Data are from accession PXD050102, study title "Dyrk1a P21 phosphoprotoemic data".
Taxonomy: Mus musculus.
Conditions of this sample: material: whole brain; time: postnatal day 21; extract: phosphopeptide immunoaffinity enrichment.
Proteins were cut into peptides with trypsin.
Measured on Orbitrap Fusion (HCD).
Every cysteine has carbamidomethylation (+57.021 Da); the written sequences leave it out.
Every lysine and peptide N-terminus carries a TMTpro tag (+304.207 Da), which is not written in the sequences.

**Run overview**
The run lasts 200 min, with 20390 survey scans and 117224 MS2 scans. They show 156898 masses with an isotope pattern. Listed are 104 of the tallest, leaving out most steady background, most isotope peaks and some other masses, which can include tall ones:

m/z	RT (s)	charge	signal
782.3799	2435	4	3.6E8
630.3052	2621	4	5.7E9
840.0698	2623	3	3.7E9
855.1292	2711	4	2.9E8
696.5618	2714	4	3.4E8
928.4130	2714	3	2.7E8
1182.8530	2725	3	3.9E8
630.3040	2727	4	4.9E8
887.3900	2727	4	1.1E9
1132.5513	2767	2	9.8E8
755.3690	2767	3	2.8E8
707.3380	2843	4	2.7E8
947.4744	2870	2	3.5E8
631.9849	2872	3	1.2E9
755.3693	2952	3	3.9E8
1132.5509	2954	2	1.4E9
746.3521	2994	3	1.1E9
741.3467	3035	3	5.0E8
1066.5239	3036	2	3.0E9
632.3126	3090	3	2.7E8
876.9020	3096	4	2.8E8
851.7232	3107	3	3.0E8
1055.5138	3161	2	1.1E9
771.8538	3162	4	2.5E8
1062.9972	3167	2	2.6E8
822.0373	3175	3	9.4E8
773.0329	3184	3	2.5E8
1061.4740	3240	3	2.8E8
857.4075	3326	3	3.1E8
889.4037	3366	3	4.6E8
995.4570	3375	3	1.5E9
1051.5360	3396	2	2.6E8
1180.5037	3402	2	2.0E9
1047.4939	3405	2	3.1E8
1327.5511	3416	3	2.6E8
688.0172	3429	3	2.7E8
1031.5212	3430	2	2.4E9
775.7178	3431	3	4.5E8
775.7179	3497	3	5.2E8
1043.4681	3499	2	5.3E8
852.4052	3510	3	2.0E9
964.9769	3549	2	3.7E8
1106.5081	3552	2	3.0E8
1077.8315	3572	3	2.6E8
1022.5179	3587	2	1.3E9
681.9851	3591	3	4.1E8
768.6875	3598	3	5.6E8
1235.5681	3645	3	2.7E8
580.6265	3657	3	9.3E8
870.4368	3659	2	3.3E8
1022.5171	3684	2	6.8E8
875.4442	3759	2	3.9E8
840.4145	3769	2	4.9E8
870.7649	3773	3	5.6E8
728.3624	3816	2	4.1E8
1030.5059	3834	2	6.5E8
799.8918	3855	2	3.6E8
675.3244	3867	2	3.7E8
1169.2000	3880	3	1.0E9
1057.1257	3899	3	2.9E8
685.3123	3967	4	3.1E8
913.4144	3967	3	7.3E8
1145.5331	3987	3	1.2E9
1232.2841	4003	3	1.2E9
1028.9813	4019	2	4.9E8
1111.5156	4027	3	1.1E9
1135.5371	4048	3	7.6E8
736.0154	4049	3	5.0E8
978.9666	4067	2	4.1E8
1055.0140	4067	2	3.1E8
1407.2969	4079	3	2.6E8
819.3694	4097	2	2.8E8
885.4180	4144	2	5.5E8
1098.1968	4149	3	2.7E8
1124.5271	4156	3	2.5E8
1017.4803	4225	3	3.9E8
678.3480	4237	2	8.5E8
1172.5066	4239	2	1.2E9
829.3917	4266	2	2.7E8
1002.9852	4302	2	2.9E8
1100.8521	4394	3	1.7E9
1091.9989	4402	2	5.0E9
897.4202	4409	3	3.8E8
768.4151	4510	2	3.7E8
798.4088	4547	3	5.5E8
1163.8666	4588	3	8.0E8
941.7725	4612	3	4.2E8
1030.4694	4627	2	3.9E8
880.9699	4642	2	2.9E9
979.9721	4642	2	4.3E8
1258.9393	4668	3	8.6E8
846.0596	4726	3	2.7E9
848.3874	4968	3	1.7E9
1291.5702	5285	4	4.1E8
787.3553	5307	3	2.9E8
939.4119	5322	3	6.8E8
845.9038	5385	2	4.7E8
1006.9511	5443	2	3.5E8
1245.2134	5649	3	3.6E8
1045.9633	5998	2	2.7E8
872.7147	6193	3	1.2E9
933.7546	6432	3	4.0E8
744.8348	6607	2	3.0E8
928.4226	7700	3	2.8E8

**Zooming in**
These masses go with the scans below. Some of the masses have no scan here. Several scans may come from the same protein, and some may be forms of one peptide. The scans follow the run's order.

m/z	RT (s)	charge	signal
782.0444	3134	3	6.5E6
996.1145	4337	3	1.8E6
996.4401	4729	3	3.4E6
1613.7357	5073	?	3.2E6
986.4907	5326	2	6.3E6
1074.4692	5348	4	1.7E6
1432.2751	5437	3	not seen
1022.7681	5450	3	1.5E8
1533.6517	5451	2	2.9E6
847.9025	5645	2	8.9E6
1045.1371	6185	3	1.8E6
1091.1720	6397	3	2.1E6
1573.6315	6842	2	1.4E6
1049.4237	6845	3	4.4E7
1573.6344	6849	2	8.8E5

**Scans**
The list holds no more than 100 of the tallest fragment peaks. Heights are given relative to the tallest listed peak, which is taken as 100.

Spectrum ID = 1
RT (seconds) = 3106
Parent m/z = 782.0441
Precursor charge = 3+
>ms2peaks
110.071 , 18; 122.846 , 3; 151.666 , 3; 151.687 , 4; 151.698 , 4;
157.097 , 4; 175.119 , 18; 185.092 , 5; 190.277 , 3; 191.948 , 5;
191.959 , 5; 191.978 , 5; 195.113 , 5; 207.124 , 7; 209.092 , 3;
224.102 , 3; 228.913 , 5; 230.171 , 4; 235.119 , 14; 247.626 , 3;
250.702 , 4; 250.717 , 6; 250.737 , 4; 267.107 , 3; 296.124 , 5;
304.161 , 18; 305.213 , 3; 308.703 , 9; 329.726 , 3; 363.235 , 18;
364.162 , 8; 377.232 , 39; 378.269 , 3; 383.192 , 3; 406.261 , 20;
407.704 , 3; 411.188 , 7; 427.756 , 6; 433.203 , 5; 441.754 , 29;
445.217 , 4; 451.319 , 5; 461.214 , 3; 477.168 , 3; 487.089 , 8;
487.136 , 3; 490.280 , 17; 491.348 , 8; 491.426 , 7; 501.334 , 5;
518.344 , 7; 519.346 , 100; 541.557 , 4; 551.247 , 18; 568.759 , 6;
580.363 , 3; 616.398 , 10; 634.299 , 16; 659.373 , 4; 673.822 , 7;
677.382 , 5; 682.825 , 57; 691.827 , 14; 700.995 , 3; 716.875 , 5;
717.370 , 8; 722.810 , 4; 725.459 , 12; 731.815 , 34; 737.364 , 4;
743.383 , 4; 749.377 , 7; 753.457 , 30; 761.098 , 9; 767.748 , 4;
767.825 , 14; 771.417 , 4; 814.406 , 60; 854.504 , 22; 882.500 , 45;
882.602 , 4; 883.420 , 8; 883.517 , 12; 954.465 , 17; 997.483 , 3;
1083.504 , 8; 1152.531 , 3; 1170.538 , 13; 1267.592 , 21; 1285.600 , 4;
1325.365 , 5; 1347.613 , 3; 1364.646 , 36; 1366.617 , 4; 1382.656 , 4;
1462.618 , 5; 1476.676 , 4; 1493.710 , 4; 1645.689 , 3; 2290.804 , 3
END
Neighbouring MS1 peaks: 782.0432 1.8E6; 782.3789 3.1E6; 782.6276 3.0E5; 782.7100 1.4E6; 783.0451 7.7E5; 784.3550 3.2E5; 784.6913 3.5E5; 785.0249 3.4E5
Suggested sequence: TLPHEPPSEAS[Phospho]PGQVEER, 99%
Annotated peaks:
175.12 → y1
304.16 → y2
433.20 → y3
814.41 → y7
407.70 → y7++
1462.62 → y13
731.82 → y13++
406.26 → b1
519.35 → b2
616.40 → b3
753.46 → b4
377.23 → b4++
882.50 → b5
441.75 → b5++
490.28 → b6++
883.42 → y8-H3PO4
954.47 → y9-H3PO4
1083.50 → y10-H3PO4
1170.54 → y11-H3PO4
1267.59 → y12-H3PO4
634.30 → y12-H3PO4++
1364.65 → y13-H3PO4
682.83 → y13-H3PO4++
722.81 → y13-H2O++
501.33 → b2-H2O
716.88 → b11-H3PO4++
378.27 → a1
491.35 → a2
725.46 → a4
854.50 → a5
749.38 → p-H3PO4+++
157.10 → int. PS-CO
185.09 → int. PS
195.11 → int. PP
207.12 → int. PH-CO
235.12 → int. PH
267.11 → int. HE
364.16 → int. PHE
411.19 → int. EPPS
461.21 → int. PHEP
110.07 → immonium H
305.21 → cleaved tag
717.37 → b11-H3PO4++ M+1

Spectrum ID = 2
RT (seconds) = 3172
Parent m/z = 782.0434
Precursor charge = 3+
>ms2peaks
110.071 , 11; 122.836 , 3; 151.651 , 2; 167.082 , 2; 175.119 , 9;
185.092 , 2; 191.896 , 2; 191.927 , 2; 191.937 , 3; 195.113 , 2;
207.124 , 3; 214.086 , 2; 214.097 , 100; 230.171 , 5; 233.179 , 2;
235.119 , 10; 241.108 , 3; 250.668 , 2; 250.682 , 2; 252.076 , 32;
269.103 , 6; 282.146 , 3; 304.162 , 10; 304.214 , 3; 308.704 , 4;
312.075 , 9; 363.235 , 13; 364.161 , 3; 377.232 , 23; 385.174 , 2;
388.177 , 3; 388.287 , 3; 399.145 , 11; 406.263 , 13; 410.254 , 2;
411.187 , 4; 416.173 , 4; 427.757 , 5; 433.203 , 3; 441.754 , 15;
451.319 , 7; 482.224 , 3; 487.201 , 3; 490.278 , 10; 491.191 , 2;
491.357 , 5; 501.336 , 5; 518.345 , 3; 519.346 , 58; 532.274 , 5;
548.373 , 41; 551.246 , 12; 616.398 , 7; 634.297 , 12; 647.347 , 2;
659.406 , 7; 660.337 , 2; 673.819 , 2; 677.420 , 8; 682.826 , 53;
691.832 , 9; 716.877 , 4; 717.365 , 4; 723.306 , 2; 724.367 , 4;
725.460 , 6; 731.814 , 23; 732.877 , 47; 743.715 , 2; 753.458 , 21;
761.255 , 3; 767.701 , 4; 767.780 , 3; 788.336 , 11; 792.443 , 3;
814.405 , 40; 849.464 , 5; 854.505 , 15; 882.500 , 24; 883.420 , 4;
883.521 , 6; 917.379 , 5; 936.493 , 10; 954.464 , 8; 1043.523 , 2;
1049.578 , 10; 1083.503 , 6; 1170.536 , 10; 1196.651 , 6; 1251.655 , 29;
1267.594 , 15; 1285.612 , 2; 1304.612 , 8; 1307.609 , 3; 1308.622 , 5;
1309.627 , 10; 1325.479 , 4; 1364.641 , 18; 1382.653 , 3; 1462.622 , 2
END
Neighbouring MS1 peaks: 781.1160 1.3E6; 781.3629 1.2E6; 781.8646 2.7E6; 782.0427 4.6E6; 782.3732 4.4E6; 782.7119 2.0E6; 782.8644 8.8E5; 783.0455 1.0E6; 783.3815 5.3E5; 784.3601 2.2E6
Same precursor as scan 1. Shared peaks include scan 1's b5++, b6++, y1, y2, y3, y7, y13 and y13++.
Suggested sequence: TLPHEPPSEAS[Phospho]PGQVEER, 99%
Annotated peaks:
175.12 → y1
304.16 → y2
433.20 → y3
532.27 → y4
660.34 → y5
814.41 → y7
1462.62 → y13
731.81 → y13++
406.26 → b1
519.35 → b2
616.40 → b3
753.46 → b4
377.23 → b4++
882.50 → b5
441.75 → b5++
490.28 → b6++
883.42 → y8-H3PO4
954.46 → y9-H3PO4
1083.50 → y10-H3PO4
1170.54 → y11-H3PO4
1267.59 → y12-H3PO4
634.30 → y12-H3PO4++
1364.64 → y13-H3PO4
682.83 → y13-H3PO4++
723.31 → y13-NH3++
501.34 → b2-H2O
716.88 → b11-H3PO4++
725.46 → a4
854.51 → a5
167.08 → int. PS-H2O
185.09 → int. PS
195.11 → int. PP
207.12 → int. PH-CO
235.12 → int. PH
282.15 → int. PPS
364.16 → int. PHE
385.17 → int. PSEA
411.19 → int. EPPS
482.22 → int. PPSEA
110.07 → immonium H

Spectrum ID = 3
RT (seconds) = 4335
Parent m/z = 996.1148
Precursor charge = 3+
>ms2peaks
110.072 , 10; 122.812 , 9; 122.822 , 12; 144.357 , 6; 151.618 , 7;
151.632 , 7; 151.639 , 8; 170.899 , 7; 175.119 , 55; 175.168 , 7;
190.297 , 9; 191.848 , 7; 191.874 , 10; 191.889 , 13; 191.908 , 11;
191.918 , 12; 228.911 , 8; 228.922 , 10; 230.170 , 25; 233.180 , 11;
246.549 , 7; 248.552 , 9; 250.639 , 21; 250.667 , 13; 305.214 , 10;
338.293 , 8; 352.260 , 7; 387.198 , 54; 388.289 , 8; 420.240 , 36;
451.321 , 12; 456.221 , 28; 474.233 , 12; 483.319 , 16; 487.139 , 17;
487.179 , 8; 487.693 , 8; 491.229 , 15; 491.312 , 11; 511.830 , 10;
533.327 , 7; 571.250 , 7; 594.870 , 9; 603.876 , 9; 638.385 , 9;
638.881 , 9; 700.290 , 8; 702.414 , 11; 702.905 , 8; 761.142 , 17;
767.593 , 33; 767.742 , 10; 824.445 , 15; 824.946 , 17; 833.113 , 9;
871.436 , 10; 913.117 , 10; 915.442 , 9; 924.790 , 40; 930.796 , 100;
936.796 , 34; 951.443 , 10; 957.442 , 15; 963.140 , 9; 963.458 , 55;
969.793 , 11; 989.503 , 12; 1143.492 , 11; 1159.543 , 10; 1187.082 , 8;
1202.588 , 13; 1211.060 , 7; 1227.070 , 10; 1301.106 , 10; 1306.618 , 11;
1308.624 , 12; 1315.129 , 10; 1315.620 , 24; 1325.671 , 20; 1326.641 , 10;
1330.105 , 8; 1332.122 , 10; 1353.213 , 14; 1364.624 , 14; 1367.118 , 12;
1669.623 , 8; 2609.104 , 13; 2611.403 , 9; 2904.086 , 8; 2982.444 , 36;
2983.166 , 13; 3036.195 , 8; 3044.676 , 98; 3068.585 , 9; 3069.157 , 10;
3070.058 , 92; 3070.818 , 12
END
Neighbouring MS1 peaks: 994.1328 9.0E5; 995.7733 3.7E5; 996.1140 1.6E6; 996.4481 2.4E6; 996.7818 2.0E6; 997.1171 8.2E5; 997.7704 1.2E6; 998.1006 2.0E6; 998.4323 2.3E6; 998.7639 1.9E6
Suggested sequence: DLKGPS[Phospho]SQEDESGGLEDS[Phospho]PDR, 55%; else DLKGPSS[Phospho]QEDESGGLEDS[Phospho]PDR, 40%
Annotated peaks for the leading candidate:
175.12 → y1
387.20 → y3
420.24 → b1
533.33 → b2
483.32 → b3++
511.83 → b4++
1159.54 → b16++
456.22 → y4-H3PO4
571.25 → y5-H3PO4
700.29 → y6-H3PO4
1143.49 → y11-H3PO4
594.87 → b6-H3PO4++
638.39 → b7-H3PO4++
702.41 → b8-H3PO4++
824.45 → b10-H3PO4++
989.50 → b14-H3PO4++
963.46 → p-H3PO4+++
305.21 → cleaved tag
638.88 → b7-H3PO4++ M+1
824.95 → b10-H3PO4++ M+1

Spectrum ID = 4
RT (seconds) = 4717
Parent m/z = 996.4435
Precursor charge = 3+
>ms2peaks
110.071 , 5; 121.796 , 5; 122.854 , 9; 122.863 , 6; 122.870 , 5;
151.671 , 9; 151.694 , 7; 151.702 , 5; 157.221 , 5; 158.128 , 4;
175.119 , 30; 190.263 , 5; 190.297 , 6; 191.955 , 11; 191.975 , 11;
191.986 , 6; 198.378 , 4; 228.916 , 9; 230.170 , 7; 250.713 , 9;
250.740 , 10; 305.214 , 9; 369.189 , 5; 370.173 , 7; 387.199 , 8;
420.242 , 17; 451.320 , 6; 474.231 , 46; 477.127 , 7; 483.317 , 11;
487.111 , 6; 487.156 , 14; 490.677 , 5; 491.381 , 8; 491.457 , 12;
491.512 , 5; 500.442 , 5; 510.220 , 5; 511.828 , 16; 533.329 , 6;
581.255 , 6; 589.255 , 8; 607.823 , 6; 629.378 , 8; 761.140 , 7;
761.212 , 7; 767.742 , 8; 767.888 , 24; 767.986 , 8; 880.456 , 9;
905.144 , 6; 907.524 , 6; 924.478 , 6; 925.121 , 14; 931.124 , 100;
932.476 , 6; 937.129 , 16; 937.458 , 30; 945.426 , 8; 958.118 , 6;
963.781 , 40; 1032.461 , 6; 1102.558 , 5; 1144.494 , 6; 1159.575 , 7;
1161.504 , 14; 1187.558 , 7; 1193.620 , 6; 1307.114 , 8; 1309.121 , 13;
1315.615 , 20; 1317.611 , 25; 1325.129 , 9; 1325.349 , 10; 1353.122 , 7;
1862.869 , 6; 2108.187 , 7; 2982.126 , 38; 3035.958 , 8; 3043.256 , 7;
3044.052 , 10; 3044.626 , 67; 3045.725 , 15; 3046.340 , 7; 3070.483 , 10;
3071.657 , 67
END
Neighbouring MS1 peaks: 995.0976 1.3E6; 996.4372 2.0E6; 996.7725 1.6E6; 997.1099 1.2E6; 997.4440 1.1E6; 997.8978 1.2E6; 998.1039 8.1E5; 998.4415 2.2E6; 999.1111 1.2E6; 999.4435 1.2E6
Suggested sequence: DLKGPS[Phospho]S[Phospho]QEDESGGLEDSPDR at M+1, 90%; else DLKGPS[Phospho]S[Phospho]Q[Deamidated]EDESGGLEDSPDR, 10%
Annotated peaks for the leading candidate:
175.12 → y1
387.20 → y3
474.23 → y4
589.26 → y5
945.43 → y9
1032.46 → y10
1161.50 → y11
581.26 → y11++
420.24 → b1
533.33 → b2
483.32 → b3++
511.83 → b4++
369.19 → y3-H2O
370.17 → y3-NH3
305.21 → cleaved tag

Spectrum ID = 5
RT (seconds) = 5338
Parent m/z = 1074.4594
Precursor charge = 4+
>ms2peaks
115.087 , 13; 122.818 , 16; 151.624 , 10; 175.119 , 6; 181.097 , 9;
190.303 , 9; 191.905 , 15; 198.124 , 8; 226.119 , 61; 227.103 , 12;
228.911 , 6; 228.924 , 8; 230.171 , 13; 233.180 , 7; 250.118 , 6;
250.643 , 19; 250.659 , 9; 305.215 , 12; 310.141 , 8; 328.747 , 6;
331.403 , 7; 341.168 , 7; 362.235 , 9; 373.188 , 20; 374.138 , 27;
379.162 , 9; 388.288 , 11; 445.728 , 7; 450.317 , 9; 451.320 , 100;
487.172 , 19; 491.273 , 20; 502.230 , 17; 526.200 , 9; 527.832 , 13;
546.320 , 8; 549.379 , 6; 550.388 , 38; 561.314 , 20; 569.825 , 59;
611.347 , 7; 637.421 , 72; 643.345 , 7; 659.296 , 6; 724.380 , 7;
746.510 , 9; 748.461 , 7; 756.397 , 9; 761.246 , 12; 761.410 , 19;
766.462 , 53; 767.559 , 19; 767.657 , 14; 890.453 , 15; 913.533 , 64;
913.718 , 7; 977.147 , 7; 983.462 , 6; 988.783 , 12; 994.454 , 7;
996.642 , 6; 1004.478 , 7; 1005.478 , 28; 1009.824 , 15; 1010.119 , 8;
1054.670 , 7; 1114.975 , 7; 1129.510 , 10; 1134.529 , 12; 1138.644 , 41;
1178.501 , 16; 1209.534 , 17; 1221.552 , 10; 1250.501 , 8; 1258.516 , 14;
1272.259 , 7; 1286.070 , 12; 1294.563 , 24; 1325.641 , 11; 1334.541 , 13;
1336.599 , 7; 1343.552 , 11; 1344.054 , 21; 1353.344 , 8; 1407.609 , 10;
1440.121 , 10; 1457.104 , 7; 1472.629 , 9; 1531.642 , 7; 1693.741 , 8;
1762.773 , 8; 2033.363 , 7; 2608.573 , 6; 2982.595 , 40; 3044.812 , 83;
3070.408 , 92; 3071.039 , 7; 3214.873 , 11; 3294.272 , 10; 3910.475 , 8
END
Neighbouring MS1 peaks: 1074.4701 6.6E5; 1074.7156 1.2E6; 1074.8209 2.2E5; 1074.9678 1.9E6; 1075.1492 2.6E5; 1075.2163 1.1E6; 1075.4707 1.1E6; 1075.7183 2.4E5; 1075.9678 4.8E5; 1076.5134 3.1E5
Suggested sequence: GPSSQEDESGGLEDS[Phospho]PDRGACST[Phospho]PEM[Oxidation]PQFESVK, 55%; else GPSSQEDES[Phospho]GGLEDSPDRGACST[Phospho]PEM[Oxidation]PQFESVK, 25%; else GPSSQEDESGGLEDS[Phospho]PDRGACS[Phospho]TPEM[Oxidation]PQFESVK, 15%; else GPSSQEDES[Phospho]GGLEDSPDRGACS[Phospho]TPEM[Oxidation]PQFESVK, 5%
Annotated peaks for the leading candidate:
451.32 → y1
550.39 → y2
637.42 → y3
766.46 → y4
913.53 → y5
1138.64 → y7
569.83 → y7++
643.35 → y8++
756.40 → y10++
1250.50 → y30+++
362.24 → b1
546.32 → b3
761.41 → b5
890.45 → b6
1005.48 → b7
1134.53 → b8
1221.55 → b9
1178.50 → b20++
1258.52 → b21++
748.46 → y4-H2O
561.31 → y7-NH3++
611.35 → y8-CH4SO++
1762.77 → y12-NH3
1129.51 → b20-H3PO4++
1209.53 → b21-H3PO4++
1343.55 → b23-H3PO4++
373.19 → int. PQF
374.14 → int. PEM[Oxidation]
502.23 → int. PQFE
305.22 → cleaved tag
1344.05 → b23-H3PO4++ M+1

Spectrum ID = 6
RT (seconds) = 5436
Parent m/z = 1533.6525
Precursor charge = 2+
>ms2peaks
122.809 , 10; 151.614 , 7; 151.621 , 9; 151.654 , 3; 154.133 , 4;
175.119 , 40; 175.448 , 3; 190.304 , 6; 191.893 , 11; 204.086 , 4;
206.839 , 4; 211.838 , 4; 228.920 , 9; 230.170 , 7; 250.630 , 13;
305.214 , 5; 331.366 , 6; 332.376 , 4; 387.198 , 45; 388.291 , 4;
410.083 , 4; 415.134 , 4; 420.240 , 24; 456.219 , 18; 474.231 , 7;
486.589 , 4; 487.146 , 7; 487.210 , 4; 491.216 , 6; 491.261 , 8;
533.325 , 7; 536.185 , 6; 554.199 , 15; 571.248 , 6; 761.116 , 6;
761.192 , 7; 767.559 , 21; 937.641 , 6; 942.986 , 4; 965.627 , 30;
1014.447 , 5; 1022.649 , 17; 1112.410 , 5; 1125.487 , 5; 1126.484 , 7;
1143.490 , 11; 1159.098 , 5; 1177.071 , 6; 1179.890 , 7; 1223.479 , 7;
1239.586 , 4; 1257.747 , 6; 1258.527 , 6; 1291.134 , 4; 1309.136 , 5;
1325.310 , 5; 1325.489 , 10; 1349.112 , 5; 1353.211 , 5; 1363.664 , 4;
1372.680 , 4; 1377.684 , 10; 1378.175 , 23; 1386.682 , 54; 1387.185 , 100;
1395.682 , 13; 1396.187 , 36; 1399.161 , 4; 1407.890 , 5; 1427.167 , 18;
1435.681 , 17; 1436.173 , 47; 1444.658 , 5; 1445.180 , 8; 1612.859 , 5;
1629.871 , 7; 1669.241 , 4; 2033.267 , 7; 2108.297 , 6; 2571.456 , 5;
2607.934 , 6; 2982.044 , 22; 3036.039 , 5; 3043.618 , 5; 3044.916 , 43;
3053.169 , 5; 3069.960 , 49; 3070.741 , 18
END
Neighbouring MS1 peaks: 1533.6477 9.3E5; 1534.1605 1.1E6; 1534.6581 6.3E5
Suggested sequence: DLKGPS[Phospho]S[Phospho]QEDESGGLEDS[Phospho]PDR, 95%
Annotated peaks:
175.12 → y1
387.20 → y3
554.20 → y4
420.24 → b1
533.33 → b2
965.63 → b3
1022.65 → b4
456.22 → y4-H3PO4
536.19 → y4-H2O
571.25 → y5-H3PO4
1014.45 → y10-H3PO4
1143.49 → y11-H3PO4
1258.53 → y12-H3PO4
1435.68 → b7-H2O
305.21 → cleaved tag

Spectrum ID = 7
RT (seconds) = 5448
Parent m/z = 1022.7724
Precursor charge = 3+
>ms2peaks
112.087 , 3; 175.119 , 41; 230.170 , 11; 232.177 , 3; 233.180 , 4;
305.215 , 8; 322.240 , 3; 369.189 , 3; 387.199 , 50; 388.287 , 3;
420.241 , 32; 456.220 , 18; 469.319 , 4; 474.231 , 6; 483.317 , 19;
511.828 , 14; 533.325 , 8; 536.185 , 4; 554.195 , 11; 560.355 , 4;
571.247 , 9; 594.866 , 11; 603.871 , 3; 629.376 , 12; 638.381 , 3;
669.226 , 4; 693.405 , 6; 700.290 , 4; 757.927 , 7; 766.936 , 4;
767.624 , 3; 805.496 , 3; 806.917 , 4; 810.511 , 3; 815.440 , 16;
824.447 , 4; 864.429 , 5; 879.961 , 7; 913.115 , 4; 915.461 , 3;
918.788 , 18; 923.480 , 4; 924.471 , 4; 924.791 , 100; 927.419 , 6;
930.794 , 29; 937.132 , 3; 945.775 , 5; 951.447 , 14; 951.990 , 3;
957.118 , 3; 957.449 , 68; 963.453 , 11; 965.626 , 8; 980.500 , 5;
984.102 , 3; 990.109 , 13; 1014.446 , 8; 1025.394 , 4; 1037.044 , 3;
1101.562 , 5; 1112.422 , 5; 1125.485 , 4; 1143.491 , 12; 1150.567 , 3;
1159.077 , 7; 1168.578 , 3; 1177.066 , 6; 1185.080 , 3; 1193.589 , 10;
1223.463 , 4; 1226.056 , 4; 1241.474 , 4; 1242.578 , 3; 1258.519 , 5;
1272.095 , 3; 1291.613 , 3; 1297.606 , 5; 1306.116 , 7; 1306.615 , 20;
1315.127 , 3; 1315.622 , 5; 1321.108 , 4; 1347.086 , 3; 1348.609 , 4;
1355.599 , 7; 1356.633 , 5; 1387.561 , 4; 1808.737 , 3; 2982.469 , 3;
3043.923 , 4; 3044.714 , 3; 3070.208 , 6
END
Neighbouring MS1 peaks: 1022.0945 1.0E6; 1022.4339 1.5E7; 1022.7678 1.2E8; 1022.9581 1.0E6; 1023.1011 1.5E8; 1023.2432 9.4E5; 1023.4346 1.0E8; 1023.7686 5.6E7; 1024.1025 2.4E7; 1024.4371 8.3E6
The same neutral mass as scan 6, at another charge and at about the same time. Recurring here: that scan's b1, b2, b3, y1, y3 and y4.
Suggested sequence: DLKGPS[Phospho]S[Phospho]QEDESGGLEDS[Phospho]PDR, 90%
Annotated peaks:
175.12 → y1
387.20 → y3
554.20 → y4
669.23 → y5
1025.39 → y9
1112.42 → y10
1241.47 → y11
420.24 → b1
533.33 → b2
965.63 → b3
483.32 → b3++
511.83 → b4++
560.36 → b5++
369.19 → y3-H2O
456.22 → y4-H3PO4
536.19 → y4-H2O
571.25 → y5-H3PO4
700.29 → y6-H3PO4
927.42 → y9-H3PO4
1014.45 → y10-H3PO4
1143.49 → y11-H3PO4
1223.46 → y11-H2O
1258.52 → y12-H3PO4
1387.56 → y13-H3PO4
594.87 → b6-H3PO4++
806.92 → b9-H3PO4++
864.43 → b10-H3PO4++
990.11 → p-H3PO4+++
112.09 → immonium R-NH3
305.22 → cleaved tag

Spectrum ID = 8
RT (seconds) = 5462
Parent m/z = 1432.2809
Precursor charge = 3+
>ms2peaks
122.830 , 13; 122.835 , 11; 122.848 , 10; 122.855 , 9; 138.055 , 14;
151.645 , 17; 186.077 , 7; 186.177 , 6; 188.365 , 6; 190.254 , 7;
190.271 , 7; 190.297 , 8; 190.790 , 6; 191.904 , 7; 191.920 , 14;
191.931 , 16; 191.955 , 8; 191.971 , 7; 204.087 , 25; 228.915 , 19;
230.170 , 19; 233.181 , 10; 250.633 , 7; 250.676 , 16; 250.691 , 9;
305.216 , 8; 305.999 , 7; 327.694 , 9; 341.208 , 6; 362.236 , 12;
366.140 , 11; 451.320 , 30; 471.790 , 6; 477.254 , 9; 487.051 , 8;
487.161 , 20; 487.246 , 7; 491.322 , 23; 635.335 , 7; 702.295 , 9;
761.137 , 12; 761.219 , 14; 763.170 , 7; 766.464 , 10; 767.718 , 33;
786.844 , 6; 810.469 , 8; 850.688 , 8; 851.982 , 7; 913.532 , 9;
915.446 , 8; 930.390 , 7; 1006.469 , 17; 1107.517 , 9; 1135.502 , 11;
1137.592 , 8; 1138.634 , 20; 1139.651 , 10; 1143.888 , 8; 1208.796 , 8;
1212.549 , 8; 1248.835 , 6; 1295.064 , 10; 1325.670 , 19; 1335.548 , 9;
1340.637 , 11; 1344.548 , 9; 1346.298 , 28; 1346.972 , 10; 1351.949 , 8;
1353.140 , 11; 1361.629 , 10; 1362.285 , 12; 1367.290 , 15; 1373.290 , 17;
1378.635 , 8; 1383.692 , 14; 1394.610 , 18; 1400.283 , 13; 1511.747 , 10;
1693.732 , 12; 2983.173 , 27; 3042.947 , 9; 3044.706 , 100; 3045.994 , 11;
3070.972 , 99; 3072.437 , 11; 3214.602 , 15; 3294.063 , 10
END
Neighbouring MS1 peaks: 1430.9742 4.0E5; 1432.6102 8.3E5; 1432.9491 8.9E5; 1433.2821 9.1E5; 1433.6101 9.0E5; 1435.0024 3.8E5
Suggested sequence: GPS[Phospho]SQEDESGGLEDS[Phospho]PDRGACSTPEM[Oxidation]PQFESVK, 10%; else GPSS[Phospho]QEDESGGLEDS[Phospho]PDRGACSTPEM[Oxidation]PQFESVK, 10%; else GPS[Phospho]S[Phospho]QEDESGGLEDSPDRGACSTPEM[Oxidation]PQFESVK, 10%; else GPS[Phospho]SQEDESGGLEDSPDRGACST[Phospho]PEM[Oxidation]PQFESVK, 5%; else something else, 65%
Annotated peaks for the leading candidate:
451.32 → y1
766.46 → y4
913.53 → y5
1138.63 → y7
362.24 → b1
305.22 → cleaved tag

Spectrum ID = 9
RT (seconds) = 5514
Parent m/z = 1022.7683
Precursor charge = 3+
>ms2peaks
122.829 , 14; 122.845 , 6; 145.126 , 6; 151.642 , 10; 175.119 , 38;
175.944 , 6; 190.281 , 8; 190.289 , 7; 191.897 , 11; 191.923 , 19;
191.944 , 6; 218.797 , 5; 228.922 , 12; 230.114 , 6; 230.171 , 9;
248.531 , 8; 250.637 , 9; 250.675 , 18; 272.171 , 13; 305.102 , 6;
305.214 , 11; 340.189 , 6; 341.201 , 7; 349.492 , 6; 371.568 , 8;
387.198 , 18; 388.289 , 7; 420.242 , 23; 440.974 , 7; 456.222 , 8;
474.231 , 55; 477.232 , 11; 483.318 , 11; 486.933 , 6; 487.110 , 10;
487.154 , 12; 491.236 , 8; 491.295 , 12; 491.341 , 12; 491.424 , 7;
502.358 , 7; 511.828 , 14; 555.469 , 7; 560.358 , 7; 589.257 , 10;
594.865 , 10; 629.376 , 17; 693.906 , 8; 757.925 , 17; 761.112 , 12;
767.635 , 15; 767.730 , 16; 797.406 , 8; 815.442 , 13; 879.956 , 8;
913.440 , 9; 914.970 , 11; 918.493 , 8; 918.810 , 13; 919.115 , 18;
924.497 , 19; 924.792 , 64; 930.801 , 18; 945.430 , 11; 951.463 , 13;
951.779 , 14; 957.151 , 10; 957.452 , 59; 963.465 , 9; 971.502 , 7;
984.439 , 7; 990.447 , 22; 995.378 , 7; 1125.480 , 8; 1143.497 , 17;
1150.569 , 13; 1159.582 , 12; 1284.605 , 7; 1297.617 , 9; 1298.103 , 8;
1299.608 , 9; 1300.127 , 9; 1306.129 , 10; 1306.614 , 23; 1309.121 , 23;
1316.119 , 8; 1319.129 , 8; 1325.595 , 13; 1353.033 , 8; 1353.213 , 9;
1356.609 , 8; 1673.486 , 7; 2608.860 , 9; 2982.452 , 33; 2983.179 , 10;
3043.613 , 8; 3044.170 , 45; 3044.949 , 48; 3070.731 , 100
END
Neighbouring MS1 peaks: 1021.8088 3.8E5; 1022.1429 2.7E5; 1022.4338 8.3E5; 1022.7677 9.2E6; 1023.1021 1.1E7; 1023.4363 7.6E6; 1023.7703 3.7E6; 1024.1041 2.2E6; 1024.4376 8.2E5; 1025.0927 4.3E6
The same neutral mass as scan 6, at another charge. A modification may sit on another residue here, which would move the fragments between the two sites. Shared peaks include scan 6's b1, y1 and y3.
Suggested sequence: DLKGPS[Phospho]S[Phospho]QEDES[Phospho]GGLEDSPDR, 98%
Annotated peaks:
175.12 → y1
387.20 → y3
474.23 → y4
589.26 → y5
945.43 → y9
420.24 → b1
483.32 → b3++
511.83 → b4++
560.36 → b5++
456.22 → y4-H2O
1143.50 → y11-H3PO4
594.87 → b6-H3PO4++
305.21 → cleaved tag

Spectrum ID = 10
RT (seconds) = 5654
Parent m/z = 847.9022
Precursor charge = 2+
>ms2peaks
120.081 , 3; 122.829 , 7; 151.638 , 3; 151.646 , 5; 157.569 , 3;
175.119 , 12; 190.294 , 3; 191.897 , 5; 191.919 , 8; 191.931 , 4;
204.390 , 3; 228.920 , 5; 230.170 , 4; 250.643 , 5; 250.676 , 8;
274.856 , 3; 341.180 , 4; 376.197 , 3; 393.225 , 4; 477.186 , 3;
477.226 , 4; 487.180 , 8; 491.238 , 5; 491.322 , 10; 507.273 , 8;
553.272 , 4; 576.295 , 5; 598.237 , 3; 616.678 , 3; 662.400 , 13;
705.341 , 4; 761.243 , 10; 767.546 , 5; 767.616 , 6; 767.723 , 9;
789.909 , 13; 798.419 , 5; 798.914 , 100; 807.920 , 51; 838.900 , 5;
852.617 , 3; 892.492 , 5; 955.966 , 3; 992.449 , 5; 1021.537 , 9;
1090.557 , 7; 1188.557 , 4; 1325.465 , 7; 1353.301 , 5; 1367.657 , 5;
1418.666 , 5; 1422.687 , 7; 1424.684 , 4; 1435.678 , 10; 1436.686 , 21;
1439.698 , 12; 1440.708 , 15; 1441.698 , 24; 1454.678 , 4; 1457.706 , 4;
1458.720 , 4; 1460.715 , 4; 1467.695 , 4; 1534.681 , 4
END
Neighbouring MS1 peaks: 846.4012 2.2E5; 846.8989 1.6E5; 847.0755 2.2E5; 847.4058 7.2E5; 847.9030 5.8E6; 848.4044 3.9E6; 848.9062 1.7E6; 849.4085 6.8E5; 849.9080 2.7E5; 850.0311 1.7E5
Suggested sequence: SDS[Phospho]ETEGLVFAR, 99%
Annotated peaks:
175.12 → y1
393.23 → y3
662.40 → y6
892.49 → y8
1021.54 → y9
507.27 → b2
376.20 → y3-NH3
1090.56 → y10-H3PO4
576.30 → b3-H3PO4
705.34 → b4-H3PO4
992.45 → b7-H3PO4
798.91 → p-H3PO4++
838.90 → p-H2O++
120.08 → immonium F

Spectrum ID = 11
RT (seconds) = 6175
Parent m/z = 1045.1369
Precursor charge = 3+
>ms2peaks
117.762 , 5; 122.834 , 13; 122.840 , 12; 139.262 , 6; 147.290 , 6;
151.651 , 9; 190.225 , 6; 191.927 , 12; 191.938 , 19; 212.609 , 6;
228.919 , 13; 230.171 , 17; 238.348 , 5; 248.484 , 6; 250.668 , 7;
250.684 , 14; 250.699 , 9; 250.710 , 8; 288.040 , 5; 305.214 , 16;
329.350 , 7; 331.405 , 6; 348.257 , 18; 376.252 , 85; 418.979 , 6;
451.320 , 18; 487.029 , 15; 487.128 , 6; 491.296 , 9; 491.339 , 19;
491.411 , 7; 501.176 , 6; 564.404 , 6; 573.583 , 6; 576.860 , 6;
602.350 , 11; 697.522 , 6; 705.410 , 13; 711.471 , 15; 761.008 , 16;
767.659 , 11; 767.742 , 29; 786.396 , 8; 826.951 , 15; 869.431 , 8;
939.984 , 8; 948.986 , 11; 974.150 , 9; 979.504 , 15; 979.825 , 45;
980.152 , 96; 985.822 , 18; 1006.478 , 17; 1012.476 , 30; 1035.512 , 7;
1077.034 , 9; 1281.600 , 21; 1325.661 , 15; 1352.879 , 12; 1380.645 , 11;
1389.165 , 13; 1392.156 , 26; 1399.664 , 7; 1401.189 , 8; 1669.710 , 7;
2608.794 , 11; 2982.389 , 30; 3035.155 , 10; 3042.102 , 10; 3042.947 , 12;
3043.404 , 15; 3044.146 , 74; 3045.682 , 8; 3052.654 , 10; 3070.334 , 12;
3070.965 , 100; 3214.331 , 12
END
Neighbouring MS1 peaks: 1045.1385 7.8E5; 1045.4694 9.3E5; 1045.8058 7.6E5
Suggested sequence: APES[Phospho]DT[Phospho]GDEDQDQERDAVFLK, 99%
Annotated peaks:
451.32 → y1
564.40 → y2
711.47 → y3
576.86 → y7++
705.41 → y9++
826.95 → y11++
948.99 → y13++
376.25 → b1
602.35 → b3
939.98 → y13-H2O++
786.40 → b5-H3PO4
348.26 → a1
1012.48 → p-H3PO4+++
305.21 → cleaved tag

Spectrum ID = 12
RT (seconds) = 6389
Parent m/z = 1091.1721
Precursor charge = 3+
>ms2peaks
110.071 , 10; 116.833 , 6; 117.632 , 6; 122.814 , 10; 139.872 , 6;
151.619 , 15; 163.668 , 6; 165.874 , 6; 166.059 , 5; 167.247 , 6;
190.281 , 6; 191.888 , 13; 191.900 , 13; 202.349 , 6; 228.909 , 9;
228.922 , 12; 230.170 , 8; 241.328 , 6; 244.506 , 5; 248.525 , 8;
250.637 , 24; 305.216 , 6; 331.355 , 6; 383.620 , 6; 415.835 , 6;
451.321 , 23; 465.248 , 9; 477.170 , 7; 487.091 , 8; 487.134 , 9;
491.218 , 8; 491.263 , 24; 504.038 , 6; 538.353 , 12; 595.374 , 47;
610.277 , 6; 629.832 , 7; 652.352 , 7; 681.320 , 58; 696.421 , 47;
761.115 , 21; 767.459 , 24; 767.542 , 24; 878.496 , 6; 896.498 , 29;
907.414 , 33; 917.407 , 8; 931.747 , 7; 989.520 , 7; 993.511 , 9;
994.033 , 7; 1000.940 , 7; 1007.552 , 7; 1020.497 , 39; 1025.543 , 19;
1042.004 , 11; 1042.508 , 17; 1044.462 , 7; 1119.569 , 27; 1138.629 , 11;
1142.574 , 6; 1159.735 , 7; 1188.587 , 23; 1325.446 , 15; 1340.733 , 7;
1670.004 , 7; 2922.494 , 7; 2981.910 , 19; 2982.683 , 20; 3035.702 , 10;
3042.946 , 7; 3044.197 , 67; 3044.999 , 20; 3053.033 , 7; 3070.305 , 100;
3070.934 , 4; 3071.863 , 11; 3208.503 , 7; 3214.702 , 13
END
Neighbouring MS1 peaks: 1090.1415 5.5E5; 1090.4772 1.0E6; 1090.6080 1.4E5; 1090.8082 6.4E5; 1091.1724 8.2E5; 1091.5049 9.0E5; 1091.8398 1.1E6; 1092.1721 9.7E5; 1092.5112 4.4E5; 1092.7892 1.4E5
Suggested sequence: CTDPELVS[Phospho]PDSGCETTLEEATGSK, 90%; else CTDPELVSPDS[Phospho]GCETTLEEATGSK, 5%
Annotated peaks for the leading candidate:
451.32 → y1
538.35 → y2
595.37 → y3
696.42 → y4
767.46 → y5
896.50 → y6
1025.54 → y7
1138.63 → y8
1340.73 → y10
465.25 → b1
681.32 → b3
907.41 → b5
1020.50 → b6
1119.57 → b7
878.50 → y6-H2O
1188.59 → b8-H3PO4
305.22 → cleaved tag

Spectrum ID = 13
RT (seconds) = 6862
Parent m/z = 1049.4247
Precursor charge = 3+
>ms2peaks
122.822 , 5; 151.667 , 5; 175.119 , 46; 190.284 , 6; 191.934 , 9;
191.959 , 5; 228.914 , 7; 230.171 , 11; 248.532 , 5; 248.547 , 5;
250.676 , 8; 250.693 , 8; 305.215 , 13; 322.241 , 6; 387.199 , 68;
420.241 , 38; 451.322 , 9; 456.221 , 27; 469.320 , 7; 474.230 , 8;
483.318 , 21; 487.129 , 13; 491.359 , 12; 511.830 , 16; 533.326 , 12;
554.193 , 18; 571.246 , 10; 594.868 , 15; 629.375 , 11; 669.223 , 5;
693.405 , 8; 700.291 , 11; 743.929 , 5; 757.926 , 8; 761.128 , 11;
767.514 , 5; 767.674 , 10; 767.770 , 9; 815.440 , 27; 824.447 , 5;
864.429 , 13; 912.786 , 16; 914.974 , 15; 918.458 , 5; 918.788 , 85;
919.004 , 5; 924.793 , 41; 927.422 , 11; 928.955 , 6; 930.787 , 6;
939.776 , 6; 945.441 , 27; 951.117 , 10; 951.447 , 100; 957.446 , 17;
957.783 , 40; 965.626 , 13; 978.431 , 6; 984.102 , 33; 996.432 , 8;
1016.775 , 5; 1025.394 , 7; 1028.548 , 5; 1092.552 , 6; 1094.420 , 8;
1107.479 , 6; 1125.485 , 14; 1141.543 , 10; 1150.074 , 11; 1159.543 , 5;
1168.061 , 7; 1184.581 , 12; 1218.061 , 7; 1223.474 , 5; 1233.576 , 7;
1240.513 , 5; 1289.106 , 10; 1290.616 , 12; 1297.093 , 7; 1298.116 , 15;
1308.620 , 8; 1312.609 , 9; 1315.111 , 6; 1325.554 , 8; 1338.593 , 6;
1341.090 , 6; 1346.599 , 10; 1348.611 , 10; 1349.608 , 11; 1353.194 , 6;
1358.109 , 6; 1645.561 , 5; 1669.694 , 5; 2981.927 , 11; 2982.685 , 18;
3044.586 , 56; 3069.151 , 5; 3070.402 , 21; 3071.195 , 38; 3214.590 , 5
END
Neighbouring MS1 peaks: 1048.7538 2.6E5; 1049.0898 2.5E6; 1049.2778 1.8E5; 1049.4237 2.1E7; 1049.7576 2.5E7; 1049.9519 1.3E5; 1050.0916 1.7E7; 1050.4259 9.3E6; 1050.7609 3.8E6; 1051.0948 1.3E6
Against scan 7, the neutral mass is about 79.96 Da heavier. Shared peaks include that scan's b3, b3++, b4++, y1, y3, y4, y5 and y9.
Suggested sequence: DLKGPS[Phospho]S[Phospho]QEDES[Phospho]GGLEDS[Phospho]PDR, 98%
Annotated peaks:
175.12 → y1
387.20 → y3
554.19 → y4
669.22 → y5
1025.39 → y9
930.79 → y15++
420.24 → b1
533.33 → b2
965.63 → b3
483.32 → b3++
511.83 → b4++
456.22 → y4-H3PO4
571.25 → y5-H3PO4
700.29 → y6-H3PO4
927.42 → y9-H3PO4
1094.42 → y10-H3PO4
594.87 → b6-H3PO4++
864.43 → b10-H3PO4++
928.96 → b11-H3PO4++
305.22 → cleaved tag

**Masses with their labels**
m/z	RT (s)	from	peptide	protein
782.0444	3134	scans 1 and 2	TLPHEPPSEAS[Phospho]PGQVEER	Epb41l1
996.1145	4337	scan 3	DLKGPS[Phospho]SQEDESGGLEDS[Phospho]PDR (site uncertain)	Epb41l1
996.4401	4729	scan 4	DLKGPS[Phospho]S[Phospho]QEDESGGLEDSPDR at M+1	Epb41l1
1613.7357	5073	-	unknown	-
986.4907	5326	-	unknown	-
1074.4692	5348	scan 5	GPSSQEDESGGLEDS[Phospho]PDRGACST[Phospho]PEM[Oxidation]PQFESVK (site uncertain)	Epb41l1
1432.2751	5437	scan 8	GPS[Phospho]SQEDESGGLEDS[Phospho]PDRGACSTPEM[Oxidation]PQFESVK (only a guess)	Epb41l1, if the peptide is right
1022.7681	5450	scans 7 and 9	DLKGPS[Phospho]S[Phospho]QEDES[Phospho]GGLEDSPDR	Epb41l1
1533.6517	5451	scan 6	DLKGPS[Phospho]S[Phospho]QEDESGGLEDS[Phospho]PDR	Epb41l1
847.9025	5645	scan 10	SDS[Phospho]ETEGLVFAR	Epb41l1
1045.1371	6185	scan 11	APES[Phospho]DT[Phospho]GDEDQDQERDAVFLK	Epb41l1
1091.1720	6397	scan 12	CTDPELVS[Phospho]PDSGCETTLEEATGSK (site uncertain)	Epb41l1
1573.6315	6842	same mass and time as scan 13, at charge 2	DLKGPS[Phospho]S[Phospho]QEDES[Phospho]GGLEDS[Phospho]PDR	Epb41l1
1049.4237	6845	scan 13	DLKGPS[Phospho]S[Phospho]QEDES[Phospho]GGLEDS[Phospho]PDR	Epb41l1
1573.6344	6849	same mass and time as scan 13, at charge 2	DLKGPS[Phospho]S[Phospho]QEDES[Phospho]GGLEDS[Phospho]PDR	Epb41l1

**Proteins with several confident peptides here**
- Scans 1, 2, 3, 4, 5, 6, 7, 9, 10, 11, 12 and 13: 6 peptides of Erythrocyte membrane protein band 4.1 like 1 (Epb41l1, E9PV14). These scans cover residues 1110-1127, 1175-1198, 1252-1272 and 1325-1372 of its 1556 residues. Scan 8 may belong here too.